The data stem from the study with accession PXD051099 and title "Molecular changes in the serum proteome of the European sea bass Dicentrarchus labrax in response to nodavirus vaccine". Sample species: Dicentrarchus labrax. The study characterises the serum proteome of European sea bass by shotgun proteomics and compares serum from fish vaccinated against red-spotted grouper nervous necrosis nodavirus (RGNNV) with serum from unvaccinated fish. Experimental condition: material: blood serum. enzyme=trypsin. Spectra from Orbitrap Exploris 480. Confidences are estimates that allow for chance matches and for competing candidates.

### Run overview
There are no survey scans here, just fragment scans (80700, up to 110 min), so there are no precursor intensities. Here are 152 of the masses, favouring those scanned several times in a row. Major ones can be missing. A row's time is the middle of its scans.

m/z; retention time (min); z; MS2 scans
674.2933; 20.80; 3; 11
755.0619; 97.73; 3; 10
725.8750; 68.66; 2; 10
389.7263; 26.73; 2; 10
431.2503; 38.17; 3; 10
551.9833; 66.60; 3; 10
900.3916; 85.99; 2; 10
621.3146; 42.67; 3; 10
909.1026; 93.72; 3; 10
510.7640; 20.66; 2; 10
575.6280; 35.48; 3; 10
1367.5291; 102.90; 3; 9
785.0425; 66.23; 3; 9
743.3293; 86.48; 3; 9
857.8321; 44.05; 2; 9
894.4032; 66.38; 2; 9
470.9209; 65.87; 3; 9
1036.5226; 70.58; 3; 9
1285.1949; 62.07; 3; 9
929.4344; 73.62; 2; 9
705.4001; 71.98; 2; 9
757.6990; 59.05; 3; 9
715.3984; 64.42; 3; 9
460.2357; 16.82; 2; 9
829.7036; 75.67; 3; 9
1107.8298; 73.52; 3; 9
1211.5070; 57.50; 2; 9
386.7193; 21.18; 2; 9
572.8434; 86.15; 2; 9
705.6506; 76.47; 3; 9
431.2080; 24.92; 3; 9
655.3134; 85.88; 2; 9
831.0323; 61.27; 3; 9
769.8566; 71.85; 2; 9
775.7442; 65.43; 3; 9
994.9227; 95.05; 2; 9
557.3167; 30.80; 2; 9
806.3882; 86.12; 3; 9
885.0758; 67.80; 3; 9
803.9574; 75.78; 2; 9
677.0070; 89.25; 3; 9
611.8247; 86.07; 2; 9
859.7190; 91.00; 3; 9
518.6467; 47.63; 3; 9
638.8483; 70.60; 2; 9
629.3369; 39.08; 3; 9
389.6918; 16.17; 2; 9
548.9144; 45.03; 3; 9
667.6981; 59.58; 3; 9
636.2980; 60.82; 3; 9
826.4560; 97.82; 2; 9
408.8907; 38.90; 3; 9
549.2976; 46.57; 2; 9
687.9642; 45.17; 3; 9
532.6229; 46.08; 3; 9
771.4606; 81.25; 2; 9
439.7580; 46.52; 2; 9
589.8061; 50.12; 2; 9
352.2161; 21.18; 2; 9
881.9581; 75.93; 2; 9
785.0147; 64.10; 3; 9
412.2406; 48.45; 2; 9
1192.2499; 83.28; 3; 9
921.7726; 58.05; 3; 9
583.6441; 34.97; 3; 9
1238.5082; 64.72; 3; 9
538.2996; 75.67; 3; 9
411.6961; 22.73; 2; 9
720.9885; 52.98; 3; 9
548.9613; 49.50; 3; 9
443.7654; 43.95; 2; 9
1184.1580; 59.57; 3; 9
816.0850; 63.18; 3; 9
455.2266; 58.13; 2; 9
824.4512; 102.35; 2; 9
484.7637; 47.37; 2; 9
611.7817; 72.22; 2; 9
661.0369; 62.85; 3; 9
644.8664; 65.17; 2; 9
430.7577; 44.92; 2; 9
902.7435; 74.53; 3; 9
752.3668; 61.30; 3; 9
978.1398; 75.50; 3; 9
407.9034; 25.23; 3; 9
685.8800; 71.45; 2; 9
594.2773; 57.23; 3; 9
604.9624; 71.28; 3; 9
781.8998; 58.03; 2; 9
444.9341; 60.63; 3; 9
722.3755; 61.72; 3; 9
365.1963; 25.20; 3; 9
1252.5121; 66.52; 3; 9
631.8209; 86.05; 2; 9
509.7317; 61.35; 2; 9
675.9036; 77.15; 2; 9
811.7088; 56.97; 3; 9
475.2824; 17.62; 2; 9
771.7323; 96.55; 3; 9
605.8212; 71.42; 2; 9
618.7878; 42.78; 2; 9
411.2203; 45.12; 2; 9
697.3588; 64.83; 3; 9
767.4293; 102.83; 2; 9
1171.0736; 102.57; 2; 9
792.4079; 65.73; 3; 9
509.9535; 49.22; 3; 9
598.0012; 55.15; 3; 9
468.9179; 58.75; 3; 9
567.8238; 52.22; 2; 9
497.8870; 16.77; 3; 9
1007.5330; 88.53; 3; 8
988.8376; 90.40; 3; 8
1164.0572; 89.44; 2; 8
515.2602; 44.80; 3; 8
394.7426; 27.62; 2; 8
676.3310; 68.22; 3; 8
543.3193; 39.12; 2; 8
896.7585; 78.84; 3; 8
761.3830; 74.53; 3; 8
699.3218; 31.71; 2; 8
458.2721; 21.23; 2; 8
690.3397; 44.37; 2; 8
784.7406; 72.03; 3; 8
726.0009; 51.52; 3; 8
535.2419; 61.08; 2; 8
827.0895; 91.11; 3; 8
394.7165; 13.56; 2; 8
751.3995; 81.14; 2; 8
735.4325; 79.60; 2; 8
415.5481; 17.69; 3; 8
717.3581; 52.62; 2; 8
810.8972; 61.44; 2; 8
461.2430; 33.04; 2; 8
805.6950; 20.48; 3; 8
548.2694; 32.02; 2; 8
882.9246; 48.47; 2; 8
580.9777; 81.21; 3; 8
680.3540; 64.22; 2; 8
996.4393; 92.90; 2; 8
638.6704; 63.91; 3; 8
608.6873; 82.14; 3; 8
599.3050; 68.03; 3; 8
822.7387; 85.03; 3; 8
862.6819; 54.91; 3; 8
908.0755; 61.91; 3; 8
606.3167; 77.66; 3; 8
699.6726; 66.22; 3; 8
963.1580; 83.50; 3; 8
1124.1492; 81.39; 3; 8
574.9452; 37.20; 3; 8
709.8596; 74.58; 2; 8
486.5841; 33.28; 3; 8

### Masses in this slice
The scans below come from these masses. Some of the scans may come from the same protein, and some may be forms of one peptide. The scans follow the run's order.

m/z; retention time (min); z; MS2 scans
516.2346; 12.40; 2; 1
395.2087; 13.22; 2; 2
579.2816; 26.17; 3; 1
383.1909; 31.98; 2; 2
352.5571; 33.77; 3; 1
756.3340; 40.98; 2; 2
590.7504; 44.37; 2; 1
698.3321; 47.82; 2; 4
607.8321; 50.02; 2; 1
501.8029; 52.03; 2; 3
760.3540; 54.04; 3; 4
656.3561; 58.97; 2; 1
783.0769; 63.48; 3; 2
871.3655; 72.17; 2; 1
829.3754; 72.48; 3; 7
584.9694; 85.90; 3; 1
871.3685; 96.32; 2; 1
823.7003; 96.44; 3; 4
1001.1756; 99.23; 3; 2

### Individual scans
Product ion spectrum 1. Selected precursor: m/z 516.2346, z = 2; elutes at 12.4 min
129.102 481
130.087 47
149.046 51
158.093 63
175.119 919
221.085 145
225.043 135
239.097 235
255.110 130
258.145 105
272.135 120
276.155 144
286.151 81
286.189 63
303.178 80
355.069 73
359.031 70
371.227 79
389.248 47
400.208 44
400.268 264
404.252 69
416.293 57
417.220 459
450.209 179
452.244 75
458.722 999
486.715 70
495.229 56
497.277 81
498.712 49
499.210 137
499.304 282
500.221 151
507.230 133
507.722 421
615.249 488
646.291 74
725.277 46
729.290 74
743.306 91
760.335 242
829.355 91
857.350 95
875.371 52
Shortlist:
1. DRNNDNQR | firm, 99%
Peak identities:
y7^2: 458.722
y1: 175.119
b5: 615.249
y3: 417.220
precursor-NH3^2: 507.722
y6: 760.335
y7-NH3^2: 450.209
b4: 500.221
precursor-H2O^2: 507.230
b2-NH3: 255.110
b2: 272.135
b7: 857.350
y6-NH3: 743.306
a7: 829.355
y2-NH3: 286.151
y2: 303.178
b6: 729.290
y5: 646.291
y1-NH3: 158.093

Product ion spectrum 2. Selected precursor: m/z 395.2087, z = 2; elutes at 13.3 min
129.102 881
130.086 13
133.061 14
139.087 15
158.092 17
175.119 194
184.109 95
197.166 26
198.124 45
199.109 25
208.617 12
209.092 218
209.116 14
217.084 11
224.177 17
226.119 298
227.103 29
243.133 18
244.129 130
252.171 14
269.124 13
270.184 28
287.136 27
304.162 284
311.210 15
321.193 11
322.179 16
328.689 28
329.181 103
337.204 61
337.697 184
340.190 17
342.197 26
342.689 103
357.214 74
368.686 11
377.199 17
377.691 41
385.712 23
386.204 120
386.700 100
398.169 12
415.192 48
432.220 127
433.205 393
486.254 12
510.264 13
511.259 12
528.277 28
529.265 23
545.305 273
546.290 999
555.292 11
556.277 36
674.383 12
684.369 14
Shortlist:
1. VGSLEER | good, 85%
Peak identities:
y4: 546.290
a2: 129.102
y3: 433.205
b3-H2O: 226.119
y2: 304.162
y1: 175.119
b3: 244.129
precursor-H2O^2: 386.204
precursor-NH3^2: 386.700
b4: 357.214
y3-H2O: 415.192
y4-H2O: 528.277
y2-NH3: 287.136
y4-NH3: 529.265
internal LE: 243.133
y1-NH3: 158.092
b2-H2O: 139.087
b5: 486.254

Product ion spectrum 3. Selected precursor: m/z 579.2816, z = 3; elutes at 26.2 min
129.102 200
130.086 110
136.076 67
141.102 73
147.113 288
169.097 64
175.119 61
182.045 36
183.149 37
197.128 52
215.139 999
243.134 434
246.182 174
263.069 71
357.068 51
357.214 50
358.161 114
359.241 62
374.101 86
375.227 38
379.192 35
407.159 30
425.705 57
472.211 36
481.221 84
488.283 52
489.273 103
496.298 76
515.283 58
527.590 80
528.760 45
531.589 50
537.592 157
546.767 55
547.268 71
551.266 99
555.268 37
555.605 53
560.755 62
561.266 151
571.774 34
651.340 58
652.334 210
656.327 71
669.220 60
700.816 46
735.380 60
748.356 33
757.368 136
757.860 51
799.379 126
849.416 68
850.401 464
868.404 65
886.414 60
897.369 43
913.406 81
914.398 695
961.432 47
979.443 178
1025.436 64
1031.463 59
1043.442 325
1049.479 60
Shortlist: unknown

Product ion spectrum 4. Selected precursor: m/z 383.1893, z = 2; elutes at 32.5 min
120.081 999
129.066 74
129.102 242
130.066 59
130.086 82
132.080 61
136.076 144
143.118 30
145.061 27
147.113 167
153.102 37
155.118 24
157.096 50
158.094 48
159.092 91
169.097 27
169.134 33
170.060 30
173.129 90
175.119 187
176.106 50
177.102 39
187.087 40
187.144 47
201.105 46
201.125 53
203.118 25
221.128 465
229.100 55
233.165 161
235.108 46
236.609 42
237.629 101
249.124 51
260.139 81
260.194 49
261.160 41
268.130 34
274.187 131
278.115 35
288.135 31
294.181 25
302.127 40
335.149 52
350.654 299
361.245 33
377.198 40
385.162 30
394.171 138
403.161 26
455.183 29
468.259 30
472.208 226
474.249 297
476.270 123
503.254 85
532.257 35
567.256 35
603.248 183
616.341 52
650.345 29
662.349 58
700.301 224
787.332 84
Shortlist:
1. SGFPAMR | good, 95%
Peak identities:
imm. F: 120.081
y4: 474.249
y1: 175.119
y4^2: 237.629
y1-NH3: 158.094
y3: 377.198
b2: 145.061
Further peaks fit a co-eluting peptide: TFLSPMHC[Carbamidomethyl]R [z=3] - b2 249.124, y2 335.149, y3 472.208, y4 603.248, y5 700.301, y6 787.332

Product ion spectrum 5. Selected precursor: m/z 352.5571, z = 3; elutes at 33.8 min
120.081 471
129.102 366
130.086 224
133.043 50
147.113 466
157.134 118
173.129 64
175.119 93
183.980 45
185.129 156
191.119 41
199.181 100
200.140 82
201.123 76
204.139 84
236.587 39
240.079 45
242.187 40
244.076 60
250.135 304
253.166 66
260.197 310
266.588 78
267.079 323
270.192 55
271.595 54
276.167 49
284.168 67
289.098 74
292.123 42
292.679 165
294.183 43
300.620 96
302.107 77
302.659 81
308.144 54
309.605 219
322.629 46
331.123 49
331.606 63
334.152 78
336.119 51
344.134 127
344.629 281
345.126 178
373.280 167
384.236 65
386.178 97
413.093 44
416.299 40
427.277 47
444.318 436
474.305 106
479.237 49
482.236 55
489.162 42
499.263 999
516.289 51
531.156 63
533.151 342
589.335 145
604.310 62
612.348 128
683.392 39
Shortlist:
1. IRNDIALIK | firm, 99%
Peak identities:
b4: 499.263
y1: 147.113
y4: 444.318
y1-H2O: 129.102
y2: 260.197
b4^2: 250.135
y1-NH3: 130.086
y3: 373.280
b5: 612.348
internal RND: 386.178
b2-NH3: 253.166
b3: 384.236
b2: 270.192
b4-NH3: 482.236
y2-H2O: 242.187

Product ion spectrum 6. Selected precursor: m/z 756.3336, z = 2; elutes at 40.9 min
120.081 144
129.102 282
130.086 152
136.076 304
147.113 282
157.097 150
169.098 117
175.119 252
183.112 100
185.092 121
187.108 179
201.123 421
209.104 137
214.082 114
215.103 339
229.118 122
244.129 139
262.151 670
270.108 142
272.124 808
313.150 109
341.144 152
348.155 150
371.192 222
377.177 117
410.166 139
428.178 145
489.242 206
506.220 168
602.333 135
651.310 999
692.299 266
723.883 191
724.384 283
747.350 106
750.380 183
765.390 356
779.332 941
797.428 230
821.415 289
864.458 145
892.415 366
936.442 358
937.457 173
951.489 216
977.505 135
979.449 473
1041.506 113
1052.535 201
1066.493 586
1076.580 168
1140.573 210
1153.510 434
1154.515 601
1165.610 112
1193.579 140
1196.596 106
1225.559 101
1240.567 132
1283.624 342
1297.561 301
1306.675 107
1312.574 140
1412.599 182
Shortlist:
1. VDGSVDFDQTWDK | fair, 65%
Peak identities:
b3: 272.124
y9 M+1: 1154.515
y9: 1153.510
b2: 215.103
y11: 1297.561
y1: 147.113
y1-H2O: 129.102
y12: 1412.599
a2: 187.108
y1-NH3: 130.086
b4-H2O: 341.144
imm. F: 120.081
a3: 244.129
Further peaks fit a co-eluting peptide: EVSGSTSVYLGQER [z=2] - y1 175.119, b2 229.118, y4 489.242, b8 747.350, y6 765.390, y7 864.458, y8 951.489, y9 1052.535, y11 1196.596, y12 1283.624

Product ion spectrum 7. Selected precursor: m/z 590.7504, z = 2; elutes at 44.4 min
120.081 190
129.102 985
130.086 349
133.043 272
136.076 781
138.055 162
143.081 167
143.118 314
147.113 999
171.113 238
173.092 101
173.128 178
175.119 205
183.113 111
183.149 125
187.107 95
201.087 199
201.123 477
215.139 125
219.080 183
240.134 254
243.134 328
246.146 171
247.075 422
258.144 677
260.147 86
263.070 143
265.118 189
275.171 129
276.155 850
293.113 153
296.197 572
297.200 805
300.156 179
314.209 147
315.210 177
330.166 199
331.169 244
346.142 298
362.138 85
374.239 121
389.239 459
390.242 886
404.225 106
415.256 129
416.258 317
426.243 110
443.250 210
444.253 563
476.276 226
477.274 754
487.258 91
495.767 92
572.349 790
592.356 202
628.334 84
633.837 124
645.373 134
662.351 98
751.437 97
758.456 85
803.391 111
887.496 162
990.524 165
Shortlist: none found

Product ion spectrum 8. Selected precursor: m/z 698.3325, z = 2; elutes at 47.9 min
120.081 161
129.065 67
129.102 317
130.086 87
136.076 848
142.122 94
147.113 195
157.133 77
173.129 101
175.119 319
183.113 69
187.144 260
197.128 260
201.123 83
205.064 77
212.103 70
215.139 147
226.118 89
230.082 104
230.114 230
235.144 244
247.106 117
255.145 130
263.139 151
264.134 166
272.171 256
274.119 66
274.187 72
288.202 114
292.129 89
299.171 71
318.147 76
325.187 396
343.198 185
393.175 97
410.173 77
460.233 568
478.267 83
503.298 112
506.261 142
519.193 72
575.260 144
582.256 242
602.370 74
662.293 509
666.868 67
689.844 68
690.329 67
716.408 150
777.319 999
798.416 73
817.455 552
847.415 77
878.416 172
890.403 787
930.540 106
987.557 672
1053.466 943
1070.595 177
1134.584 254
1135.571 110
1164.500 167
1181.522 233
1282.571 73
Shortlist: no peptide assigned
Seems to contain ions of: VYM[Oxidation]GLTNVNTLR [z=2] - y1 175.119, b2 263.139, y2 288.202, b3 410.173, y6 716.408, y7 817.455, y8 930.540, y9 987.557

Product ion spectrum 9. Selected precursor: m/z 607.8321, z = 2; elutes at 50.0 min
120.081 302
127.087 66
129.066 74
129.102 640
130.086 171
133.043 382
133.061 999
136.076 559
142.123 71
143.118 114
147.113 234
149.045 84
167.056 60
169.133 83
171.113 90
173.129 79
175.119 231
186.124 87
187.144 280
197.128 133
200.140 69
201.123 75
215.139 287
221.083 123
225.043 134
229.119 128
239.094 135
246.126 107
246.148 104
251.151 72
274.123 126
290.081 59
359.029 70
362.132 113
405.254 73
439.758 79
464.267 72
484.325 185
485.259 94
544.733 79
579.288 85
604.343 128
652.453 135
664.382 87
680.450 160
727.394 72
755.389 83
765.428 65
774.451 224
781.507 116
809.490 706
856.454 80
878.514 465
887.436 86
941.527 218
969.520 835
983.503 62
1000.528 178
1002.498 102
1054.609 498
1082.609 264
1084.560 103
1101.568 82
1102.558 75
Shortlist:
1. ITIRPVEC[Carbamidomethyl]LN | firm, 99%
Peak identities:
y1: 133.061
b8: 969.520
b7: 809.490
a9: 1054.609
imm. C(cam): 133.043
b2: 215.139
a2: 187.144
b9: 1082.609
a8: 941.527
b4: 484.325
y8: 1000.528
b6: 680.450
a6: 652.453
b2-H2O: 197.128
y2-NH3: 229.119
internal C[Carbamidomethyl]L: 274.123
internal C[Carbamidomethyl]L-CO: 246.126
y2: 246.148
y9-NH3: 1084.560
b8^2: 485.259
y7: 887.436
y9: 1101.568
b7^2: 405.254
y8-NH3: 983.503
internal EC[Carbamidomethyl]: 290.081

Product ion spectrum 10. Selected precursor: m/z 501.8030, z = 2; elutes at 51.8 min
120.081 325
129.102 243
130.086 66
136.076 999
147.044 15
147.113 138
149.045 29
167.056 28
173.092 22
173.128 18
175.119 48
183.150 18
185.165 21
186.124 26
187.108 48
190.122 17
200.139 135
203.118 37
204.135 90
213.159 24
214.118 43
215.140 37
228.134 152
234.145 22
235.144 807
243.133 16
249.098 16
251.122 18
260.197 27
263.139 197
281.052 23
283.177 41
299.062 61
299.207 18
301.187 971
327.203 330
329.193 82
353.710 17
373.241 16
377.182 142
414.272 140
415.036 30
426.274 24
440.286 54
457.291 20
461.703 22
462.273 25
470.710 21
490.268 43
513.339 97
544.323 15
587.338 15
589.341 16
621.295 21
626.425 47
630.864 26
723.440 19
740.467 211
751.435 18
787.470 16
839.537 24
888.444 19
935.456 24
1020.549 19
Shortlist:
1. YVNIVIPGK | firm, 99%
Peak identities:
imm. Y: 136.076
y3: 301.187
a2: 235.144
internal VNI: 327.203
y1-H2O: 129.102
y7: 740.467
b2: 263.139
internal NI: 228.134
b3: 377.182
y4: 414.272
y1: 147.113
internal NI-CO: 200.139
y5: 513.339
y2: 204.135
y1-NH3: 130.086
internal NIVI: 440.286
y2-NH3: 187.108
y6: 626.425
internal VN: 214.118
b4: 490.268
y3-H2O: 283.177
y2-H2O: 186.124
a4: 462.273
y8: 839.537
internal VNIV: 426.274
internal IV: 213.159
internal IV-CO: 185.165
y7-NH3: 723.440
b5: 589.341

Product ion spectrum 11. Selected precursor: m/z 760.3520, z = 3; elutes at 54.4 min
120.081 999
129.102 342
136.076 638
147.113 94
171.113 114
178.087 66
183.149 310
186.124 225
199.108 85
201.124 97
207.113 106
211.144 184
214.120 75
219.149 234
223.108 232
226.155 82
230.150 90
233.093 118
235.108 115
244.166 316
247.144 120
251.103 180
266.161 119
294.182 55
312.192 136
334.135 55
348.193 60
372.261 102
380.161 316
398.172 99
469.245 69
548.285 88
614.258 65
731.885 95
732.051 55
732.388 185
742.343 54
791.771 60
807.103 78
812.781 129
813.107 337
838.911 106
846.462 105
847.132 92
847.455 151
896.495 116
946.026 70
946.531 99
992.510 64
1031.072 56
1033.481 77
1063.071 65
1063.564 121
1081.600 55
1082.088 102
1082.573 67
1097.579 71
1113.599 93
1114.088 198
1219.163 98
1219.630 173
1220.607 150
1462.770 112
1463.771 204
Shortlist: no peptide assigned

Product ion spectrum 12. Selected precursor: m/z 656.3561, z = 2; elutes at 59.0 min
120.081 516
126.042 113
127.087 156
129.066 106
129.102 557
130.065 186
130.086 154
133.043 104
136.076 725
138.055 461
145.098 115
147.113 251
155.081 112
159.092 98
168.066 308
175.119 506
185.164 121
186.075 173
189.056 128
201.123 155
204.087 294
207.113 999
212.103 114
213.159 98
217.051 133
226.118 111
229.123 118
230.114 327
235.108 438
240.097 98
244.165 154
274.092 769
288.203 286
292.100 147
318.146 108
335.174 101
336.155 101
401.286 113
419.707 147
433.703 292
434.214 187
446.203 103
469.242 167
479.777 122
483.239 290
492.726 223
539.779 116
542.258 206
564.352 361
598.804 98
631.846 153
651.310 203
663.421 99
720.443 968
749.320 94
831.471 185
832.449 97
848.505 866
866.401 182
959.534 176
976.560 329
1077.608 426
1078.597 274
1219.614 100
Shortlist:
1. SFTQQGVYILR | firm, 99%
Peak identities:
a2: 207.113
y6: 720.443
y7: 848.505
imm. Y: 136.076
imm. F: 120.081
y1: 175.119
b2: 235.108
y9: 1077.608
y4: 564.352
y8: 976.560
internal TQ: 230.114
y2: 288.203
y7-NH3: 831.471
y8-NH3: 959.534
internal TQ-H2O: 212.103
y3: 401.286
b3-H2O: 318.146
b4-H2O: 446.203
b3: 336.155
y5: 663.421

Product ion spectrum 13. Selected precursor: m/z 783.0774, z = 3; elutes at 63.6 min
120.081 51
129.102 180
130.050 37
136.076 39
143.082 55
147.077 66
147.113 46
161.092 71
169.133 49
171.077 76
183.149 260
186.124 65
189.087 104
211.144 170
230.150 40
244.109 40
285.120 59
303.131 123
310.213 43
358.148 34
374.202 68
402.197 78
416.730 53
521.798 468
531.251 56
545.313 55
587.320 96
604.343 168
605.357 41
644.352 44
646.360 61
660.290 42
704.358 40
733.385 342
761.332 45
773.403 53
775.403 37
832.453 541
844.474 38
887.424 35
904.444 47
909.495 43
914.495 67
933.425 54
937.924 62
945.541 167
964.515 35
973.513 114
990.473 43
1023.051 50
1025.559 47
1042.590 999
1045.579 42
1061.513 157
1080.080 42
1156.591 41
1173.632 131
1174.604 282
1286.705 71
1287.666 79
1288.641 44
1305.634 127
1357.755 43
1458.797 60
Shortlist: unknown

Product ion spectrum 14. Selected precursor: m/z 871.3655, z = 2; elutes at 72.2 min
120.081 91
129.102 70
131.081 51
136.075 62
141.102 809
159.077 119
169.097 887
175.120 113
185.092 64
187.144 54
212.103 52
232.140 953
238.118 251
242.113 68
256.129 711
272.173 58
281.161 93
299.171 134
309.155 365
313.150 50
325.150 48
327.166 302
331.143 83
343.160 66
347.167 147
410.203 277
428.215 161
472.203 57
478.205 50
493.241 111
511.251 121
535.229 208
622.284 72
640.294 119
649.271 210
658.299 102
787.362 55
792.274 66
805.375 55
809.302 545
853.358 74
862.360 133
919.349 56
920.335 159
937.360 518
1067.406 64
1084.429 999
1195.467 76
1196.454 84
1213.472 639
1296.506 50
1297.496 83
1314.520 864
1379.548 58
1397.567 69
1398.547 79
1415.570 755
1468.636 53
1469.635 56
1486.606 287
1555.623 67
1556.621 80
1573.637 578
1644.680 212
Shortlist:
1. PASATTEFQC[Carbamidomethyl]NGMDGR | firm, 99%
Peak identities:
y9: 1084.429
y2: 232.140
b2: 169.097
y11: 1314.520
a2: 141.102
y12: 1415.570
b3: 256.129
y10: 1213.472
y14: 1573.637
y7: 809.302
y8: 937.360
b4-H2O: 309.155
b4: 327.166
y13: 1486.606
b5-H2O: 410.203
b3-H2O: 238.118
y15: 1644.680
y6: 649.271
y5: 535.229
b5: 428.215
y8-NH3: 920.335
y3: 347.167
a4: 299.171
precursor-H2O^2: 862.360
b6-H2O: 511.251
internal AS: 159.077
b7-H2O: 640.294
y1: 175.120
b7: 658.299
imm. F: 120.081
y10-NH3: 1196.454
y11-NH3: 1297.496
y14-NH3: 1556.621
y12-NH3: 1398.547
y10-H2O: 1195.467
y12-H2O: 1397.567
y14-H2O: 1555.623
y7-NH3: 792.274
y9-NH3: 1067.406
y8-H2O: 919.349
b8-H2O: 787.362
b8: 805.375
internal AS-CO: 131.081
y4: 478.205
y11-H2O: 1296.506

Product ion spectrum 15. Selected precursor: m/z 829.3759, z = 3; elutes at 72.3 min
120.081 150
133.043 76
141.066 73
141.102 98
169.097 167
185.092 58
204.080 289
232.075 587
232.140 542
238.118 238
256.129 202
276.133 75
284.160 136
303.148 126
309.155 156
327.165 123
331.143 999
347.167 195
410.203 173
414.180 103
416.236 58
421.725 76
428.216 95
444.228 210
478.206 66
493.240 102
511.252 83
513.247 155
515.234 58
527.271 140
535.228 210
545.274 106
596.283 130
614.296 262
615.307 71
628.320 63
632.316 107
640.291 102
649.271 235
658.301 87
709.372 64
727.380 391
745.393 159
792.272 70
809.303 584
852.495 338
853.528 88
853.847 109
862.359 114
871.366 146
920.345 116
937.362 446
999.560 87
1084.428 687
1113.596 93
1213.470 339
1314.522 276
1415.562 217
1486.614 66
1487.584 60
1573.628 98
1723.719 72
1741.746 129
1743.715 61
Compared with scan 14, the neutral mass is about 744.39 Da heavier. Recurring here: scan 14's y7, y8, y9, y10, y11, y12, y13 and y14.
Shortlist:
1. C[Carbamidomethyl]AVITSIPASATTEFQC[Carbamidomethyl]NGMDGR | firm, 99%
Peak identities:
b3: 331.143
y9: 1084.428
b2: 232.075
y7: 809.303
y2: 232.140
y8: 937.362
b7-H2O: 727.380
y10: 1213.470
a2: 204.080
y11: 1314.522
b6-H2O: 614.296
internal PAS-H2O: 238.118
y6: 649.271
y12: 1415.562
y5: 535.228
b4: 444.228
internal PAS: 256.129
y3: 347.167
internal PA: 169.097
b7: 745.393
imm. F: 120.081
y16^2: 871.366
a3: 303.148
internal PASA: 327.165
y16-H2O^2: 862.359
b5: 545.274
internal PA-CO: 141.102
y14: 1573.628
internal PASAT: 428.216
a1: 133.043
internal FQ: 276.133
y16-H2O: 1723.719
y7-NH3: 792.272
y4: 478.206
y13: 1486.614

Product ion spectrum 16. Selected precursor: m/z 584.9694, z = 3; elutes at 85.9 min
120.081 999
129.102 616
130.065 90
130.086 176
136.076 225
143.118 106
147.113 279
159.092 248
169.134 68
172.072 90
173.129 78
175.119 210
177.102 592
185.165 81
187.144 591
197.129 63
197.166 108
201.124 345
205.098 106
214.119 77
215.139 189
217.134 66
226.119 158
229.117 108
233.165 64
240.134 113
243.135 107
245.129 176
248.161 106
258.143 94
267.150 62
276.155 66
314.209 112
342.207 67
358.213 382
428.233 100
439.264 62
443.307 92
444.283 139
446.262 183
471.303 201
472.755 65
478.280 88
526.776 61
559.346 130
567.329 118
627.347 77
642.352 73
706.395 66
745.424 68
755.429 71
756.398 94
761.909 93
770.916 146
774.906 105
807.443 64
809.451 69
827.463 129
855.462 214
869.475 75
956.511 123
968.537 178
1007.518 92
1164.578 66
Shortlist:
1. GFGNLEKDFWLGLEK | firm, 99%
Peak identities:
imm. F: 120.081
y1-H2O: 129.102
a2: 177.102
y1: 147.113
imm. W: 159.092
y4: 446.262
y1-NH3: 130.086
y5: 559.346
b2: 205.098
y13^2: 774.906
y2-H2O: 258.143
y8: 1007.518
y6: 745.424
y2: 276.155

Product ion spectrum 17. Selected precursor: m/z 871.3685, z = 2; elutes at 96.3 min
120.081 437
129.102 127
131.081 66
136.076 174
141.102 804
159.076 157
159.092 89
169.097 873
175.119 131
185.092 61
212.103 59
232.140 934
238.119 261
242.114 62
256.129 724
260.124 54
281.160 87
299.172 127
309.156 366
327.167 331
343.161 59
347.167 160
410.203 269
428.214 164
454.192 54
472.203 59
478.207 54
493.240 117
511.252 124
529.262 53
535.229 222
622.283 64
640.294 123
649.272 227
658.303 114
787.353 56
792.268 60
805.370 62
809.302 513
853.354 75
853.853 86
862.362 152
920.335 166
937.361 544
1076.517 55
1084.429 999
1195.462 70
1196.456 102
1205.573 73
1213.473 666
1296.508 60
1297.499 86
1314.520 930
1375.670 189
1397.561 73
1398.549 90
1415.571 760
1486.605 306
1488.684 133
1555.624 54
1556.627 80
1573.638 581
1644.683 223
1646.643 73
The same precursor as scan 14, but 24 min later. Recurring here: scan 14's y8, y9, y10, y11, y12, y13, y14 and y15.
Shortlist:
1. PASATTEFQC[Carbamidomethyl]NGMDGR | firm, 99%
Peak identities:
y9: 1084.429
y2: 232.140
y11: 1314.520
b2: 169.097
a2: 141.102
y12: 1415.571
b3: 256.129
y10: 1213.473
y14: 1573.638
y8: 937.361
y7: 809.302
imm. F: 120.081
b4-H2O: 309.156
b4: 327.167
y13: 1486.605
b5-H2O: 410.203
b3-H2O: 238.119
y6: 649.272
y15: 1644.683
y5: 535.229
y8-NH3: 920.335
b5: 428.214
y3: 347.167
internal AS: 159.076
precursor-H2O^2: 862.362
y1: 175.119
a4: 299.172
b6-H2O: 511.252
b7-H2O: 640.294
b7: 658.303
y10-NH3: 1196.456
y12-NH3: 1398.549
y11-NH3: 1297.499
y14-H2O M+1: 1556.627
y12-H2O: 1397.561
y10-H2O: 1195.462
internal AS-CO: 131.081
internal SAT-H2O: 242.114
b8: 805.370
y11-H2O: 1296.508
y4: 478.207
internal SAT: 260.124
y14-H2O: 1555.624
b6: 529.262

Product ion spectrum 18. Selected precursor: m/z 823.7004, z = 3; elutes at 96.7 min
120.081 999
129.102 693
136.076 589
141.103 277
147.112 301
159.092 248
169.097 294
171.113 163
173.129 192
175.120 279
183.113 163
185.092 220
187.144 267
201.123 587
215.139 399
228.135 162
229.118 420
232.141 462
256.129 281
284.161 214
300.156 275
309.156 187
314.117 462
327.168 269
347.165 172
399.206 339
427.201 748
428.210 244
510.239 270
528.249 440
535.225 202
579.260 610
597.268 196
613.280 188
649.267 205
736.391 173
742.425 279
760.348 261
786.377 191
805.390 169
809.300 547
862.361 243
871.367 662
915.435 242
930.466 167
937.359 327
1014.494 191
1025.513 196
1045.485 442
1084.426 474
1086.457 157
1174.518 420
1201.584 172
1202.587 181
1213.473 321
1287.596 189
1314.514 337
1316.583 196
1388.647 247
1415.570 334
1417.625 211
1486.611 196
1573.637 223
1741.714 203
Compared with scan 15, this peptide measures about 17.03 Da lighter. The peaks in common include scan 15's y8, y9, y10, y11, y12, y13, y14 and y16^2. Moved by the same mass: scan 15's b3 to 314.117, b4 to 427.201, b5 to 528.249.
Shortlist:
1. C[Pyro-carbamidomethyl]AVITSIPASATTEFQC[Carbamidomethyl]NGMDGR | fair, 70%
Peak identities:
imm. F: 120.081
b4: 427.201
y16^2: 871.367
internal SI: 201.123
y7: 809.300
y9: 1084.426
y2: 232.141
b3: 314.117
b5: 528.249
internal IT: 215.139
a4: 399.206
y11: 1314.514
y12: 1415.570
y8: 937.359
y10: 1213.473
internal PA: 169.097
internal PAS: 256.129
y1: 175.120
internal PA-CO: 141.103
b5-H2O: 510.239
internal PASA: 327.168
internal IT-CO: 187.144
y16-H2O^2: 862.361
y14: 1573.637
y6: 649.267
y16: 1741.714
y5: 535.225
b6-H2O: 597.268
y13: 1486.611
internal SI-CO: 173.129
y3: 347.165
internal SI-H2O: 183.113
internal AV: 171.113

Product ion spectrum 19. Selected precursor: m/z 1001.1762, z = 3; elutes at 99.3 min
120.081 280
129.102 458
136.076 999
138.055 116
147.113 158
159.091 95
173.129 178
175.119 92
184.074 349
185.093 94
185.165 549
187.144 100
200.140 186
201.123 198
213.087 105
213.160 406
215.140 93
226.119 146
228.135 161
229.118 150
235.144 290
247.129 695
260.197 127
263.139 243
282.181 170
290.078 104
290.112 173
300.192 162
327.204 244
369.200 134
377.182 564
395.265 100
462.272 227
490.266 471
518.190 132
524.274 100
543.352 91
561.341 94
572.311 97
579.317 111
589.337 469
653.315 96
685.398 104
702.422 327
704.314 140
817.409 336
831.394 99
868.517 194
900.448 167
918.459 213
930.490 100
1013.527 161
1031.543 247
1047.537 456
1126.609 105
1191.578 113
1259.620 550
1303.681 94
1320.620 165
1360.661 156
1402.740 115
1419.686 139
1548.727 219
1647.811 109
Against scan 10, the neutral mass is about 1998.92 Da heavier. Shared peaks include that scan's b2, b3, b4 and b5.
Shortlist:
1. YVNIVIPGKEEYLTLC[Carbamidomethyl]EVEVYGSVLD | good, 90%
Peak identities:
imm. Y: 136.076
y2: 247.129
b3: 377.182
b4: 490.266
b5: 589.337
b6: 702.422
a2: 235.144
internal VNI: 327.204
b2: 263.139
a4: 462.272
internal SVL-H2O: 282.181
internal SVL: 300.192
y2-H2O: 229.118
internal C[Carbamidomethyl]EVE: 518.190
b6-NH3: 685.398
b5-NH3: 572.311
y6: 653.315
a5: 561.341

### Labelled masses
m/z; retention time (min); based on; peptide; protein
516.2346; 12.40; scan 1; DRNNDNQR; angptl3
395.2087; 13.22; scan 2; VGSLEER; angptl3
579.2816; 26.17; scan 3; unlabelled; -
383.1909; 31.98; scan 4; SGFPAMR; Collagen, type VI, alpha 3 (A0A8P4KB90)
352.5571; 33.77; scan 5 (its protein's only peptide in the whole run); IRNDIALIK; pancreatic elastase II (A0A8C4E337) (rests on one peptide)
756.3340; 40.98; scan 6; VDGSVDFDQTWDK (uncertain); angptl3, if the peptide is right
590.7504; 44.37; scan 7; unlabelled; -
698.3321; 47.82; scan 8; unlabelled; -
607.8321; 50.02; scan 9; ITIRPVEC[Carbamidomethyl]LN; angptl3
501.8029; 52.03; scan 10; YVNIVIPGK; Fucose binding lectin (B5AXH0)
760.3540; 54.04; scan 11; unlabelled; -
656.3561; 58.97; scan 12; SFTQQGVYILR; angptl3
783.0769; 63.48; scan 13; unlabelled; -
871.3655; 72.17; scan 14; PASATTEFQC[Carbamidomethyl]NGMDGR; Fucose binding lectin (B5AXH0)
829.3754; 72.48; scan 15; C[Carbamidomethyl]AVITSIPASATTEFQC[Carbamidomethyl]NGMDGR; Fucose binding lectin (B5AXH0)
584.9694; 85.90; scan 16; GFGNLEKDFWLGLEK; angptl3
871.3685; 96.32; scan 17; PASATTEFQC[Carbamidomethyl]NGMDGR; Fucose binding lectin (B5AXH0)
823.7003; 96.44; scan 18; C[Pyro-carbamidomethyl]AVITSIPASATTEFQC[Carbamidomethyl]NGMDGR (uncertain); Fucose binding lectin (B5AXH0), if the peptide is right
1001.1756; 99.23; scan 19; YVNIVIPGKEEYLTLC[Carbamidomethyl]EVEVYGSVLD; Fucose binding lectin (B5AXH0)

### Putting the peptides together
- Scans 1, 2, 9, 12 and 16: 5 peptides of Angiopoietin-like 3 (angptl3, A0A8C4IPL5). These scans cover residues 151-157, 317-331, 334-344, 397-404 and 462-471 of its 471 residues. Scan 6 may belong here too.
- Scans 10, 14, 15, 17 and 19: 4 peptides of Fucose binding lectin (B5AXH0). These scans cover residues 263-311 of its 311 residues. Scan 18 may belong here too.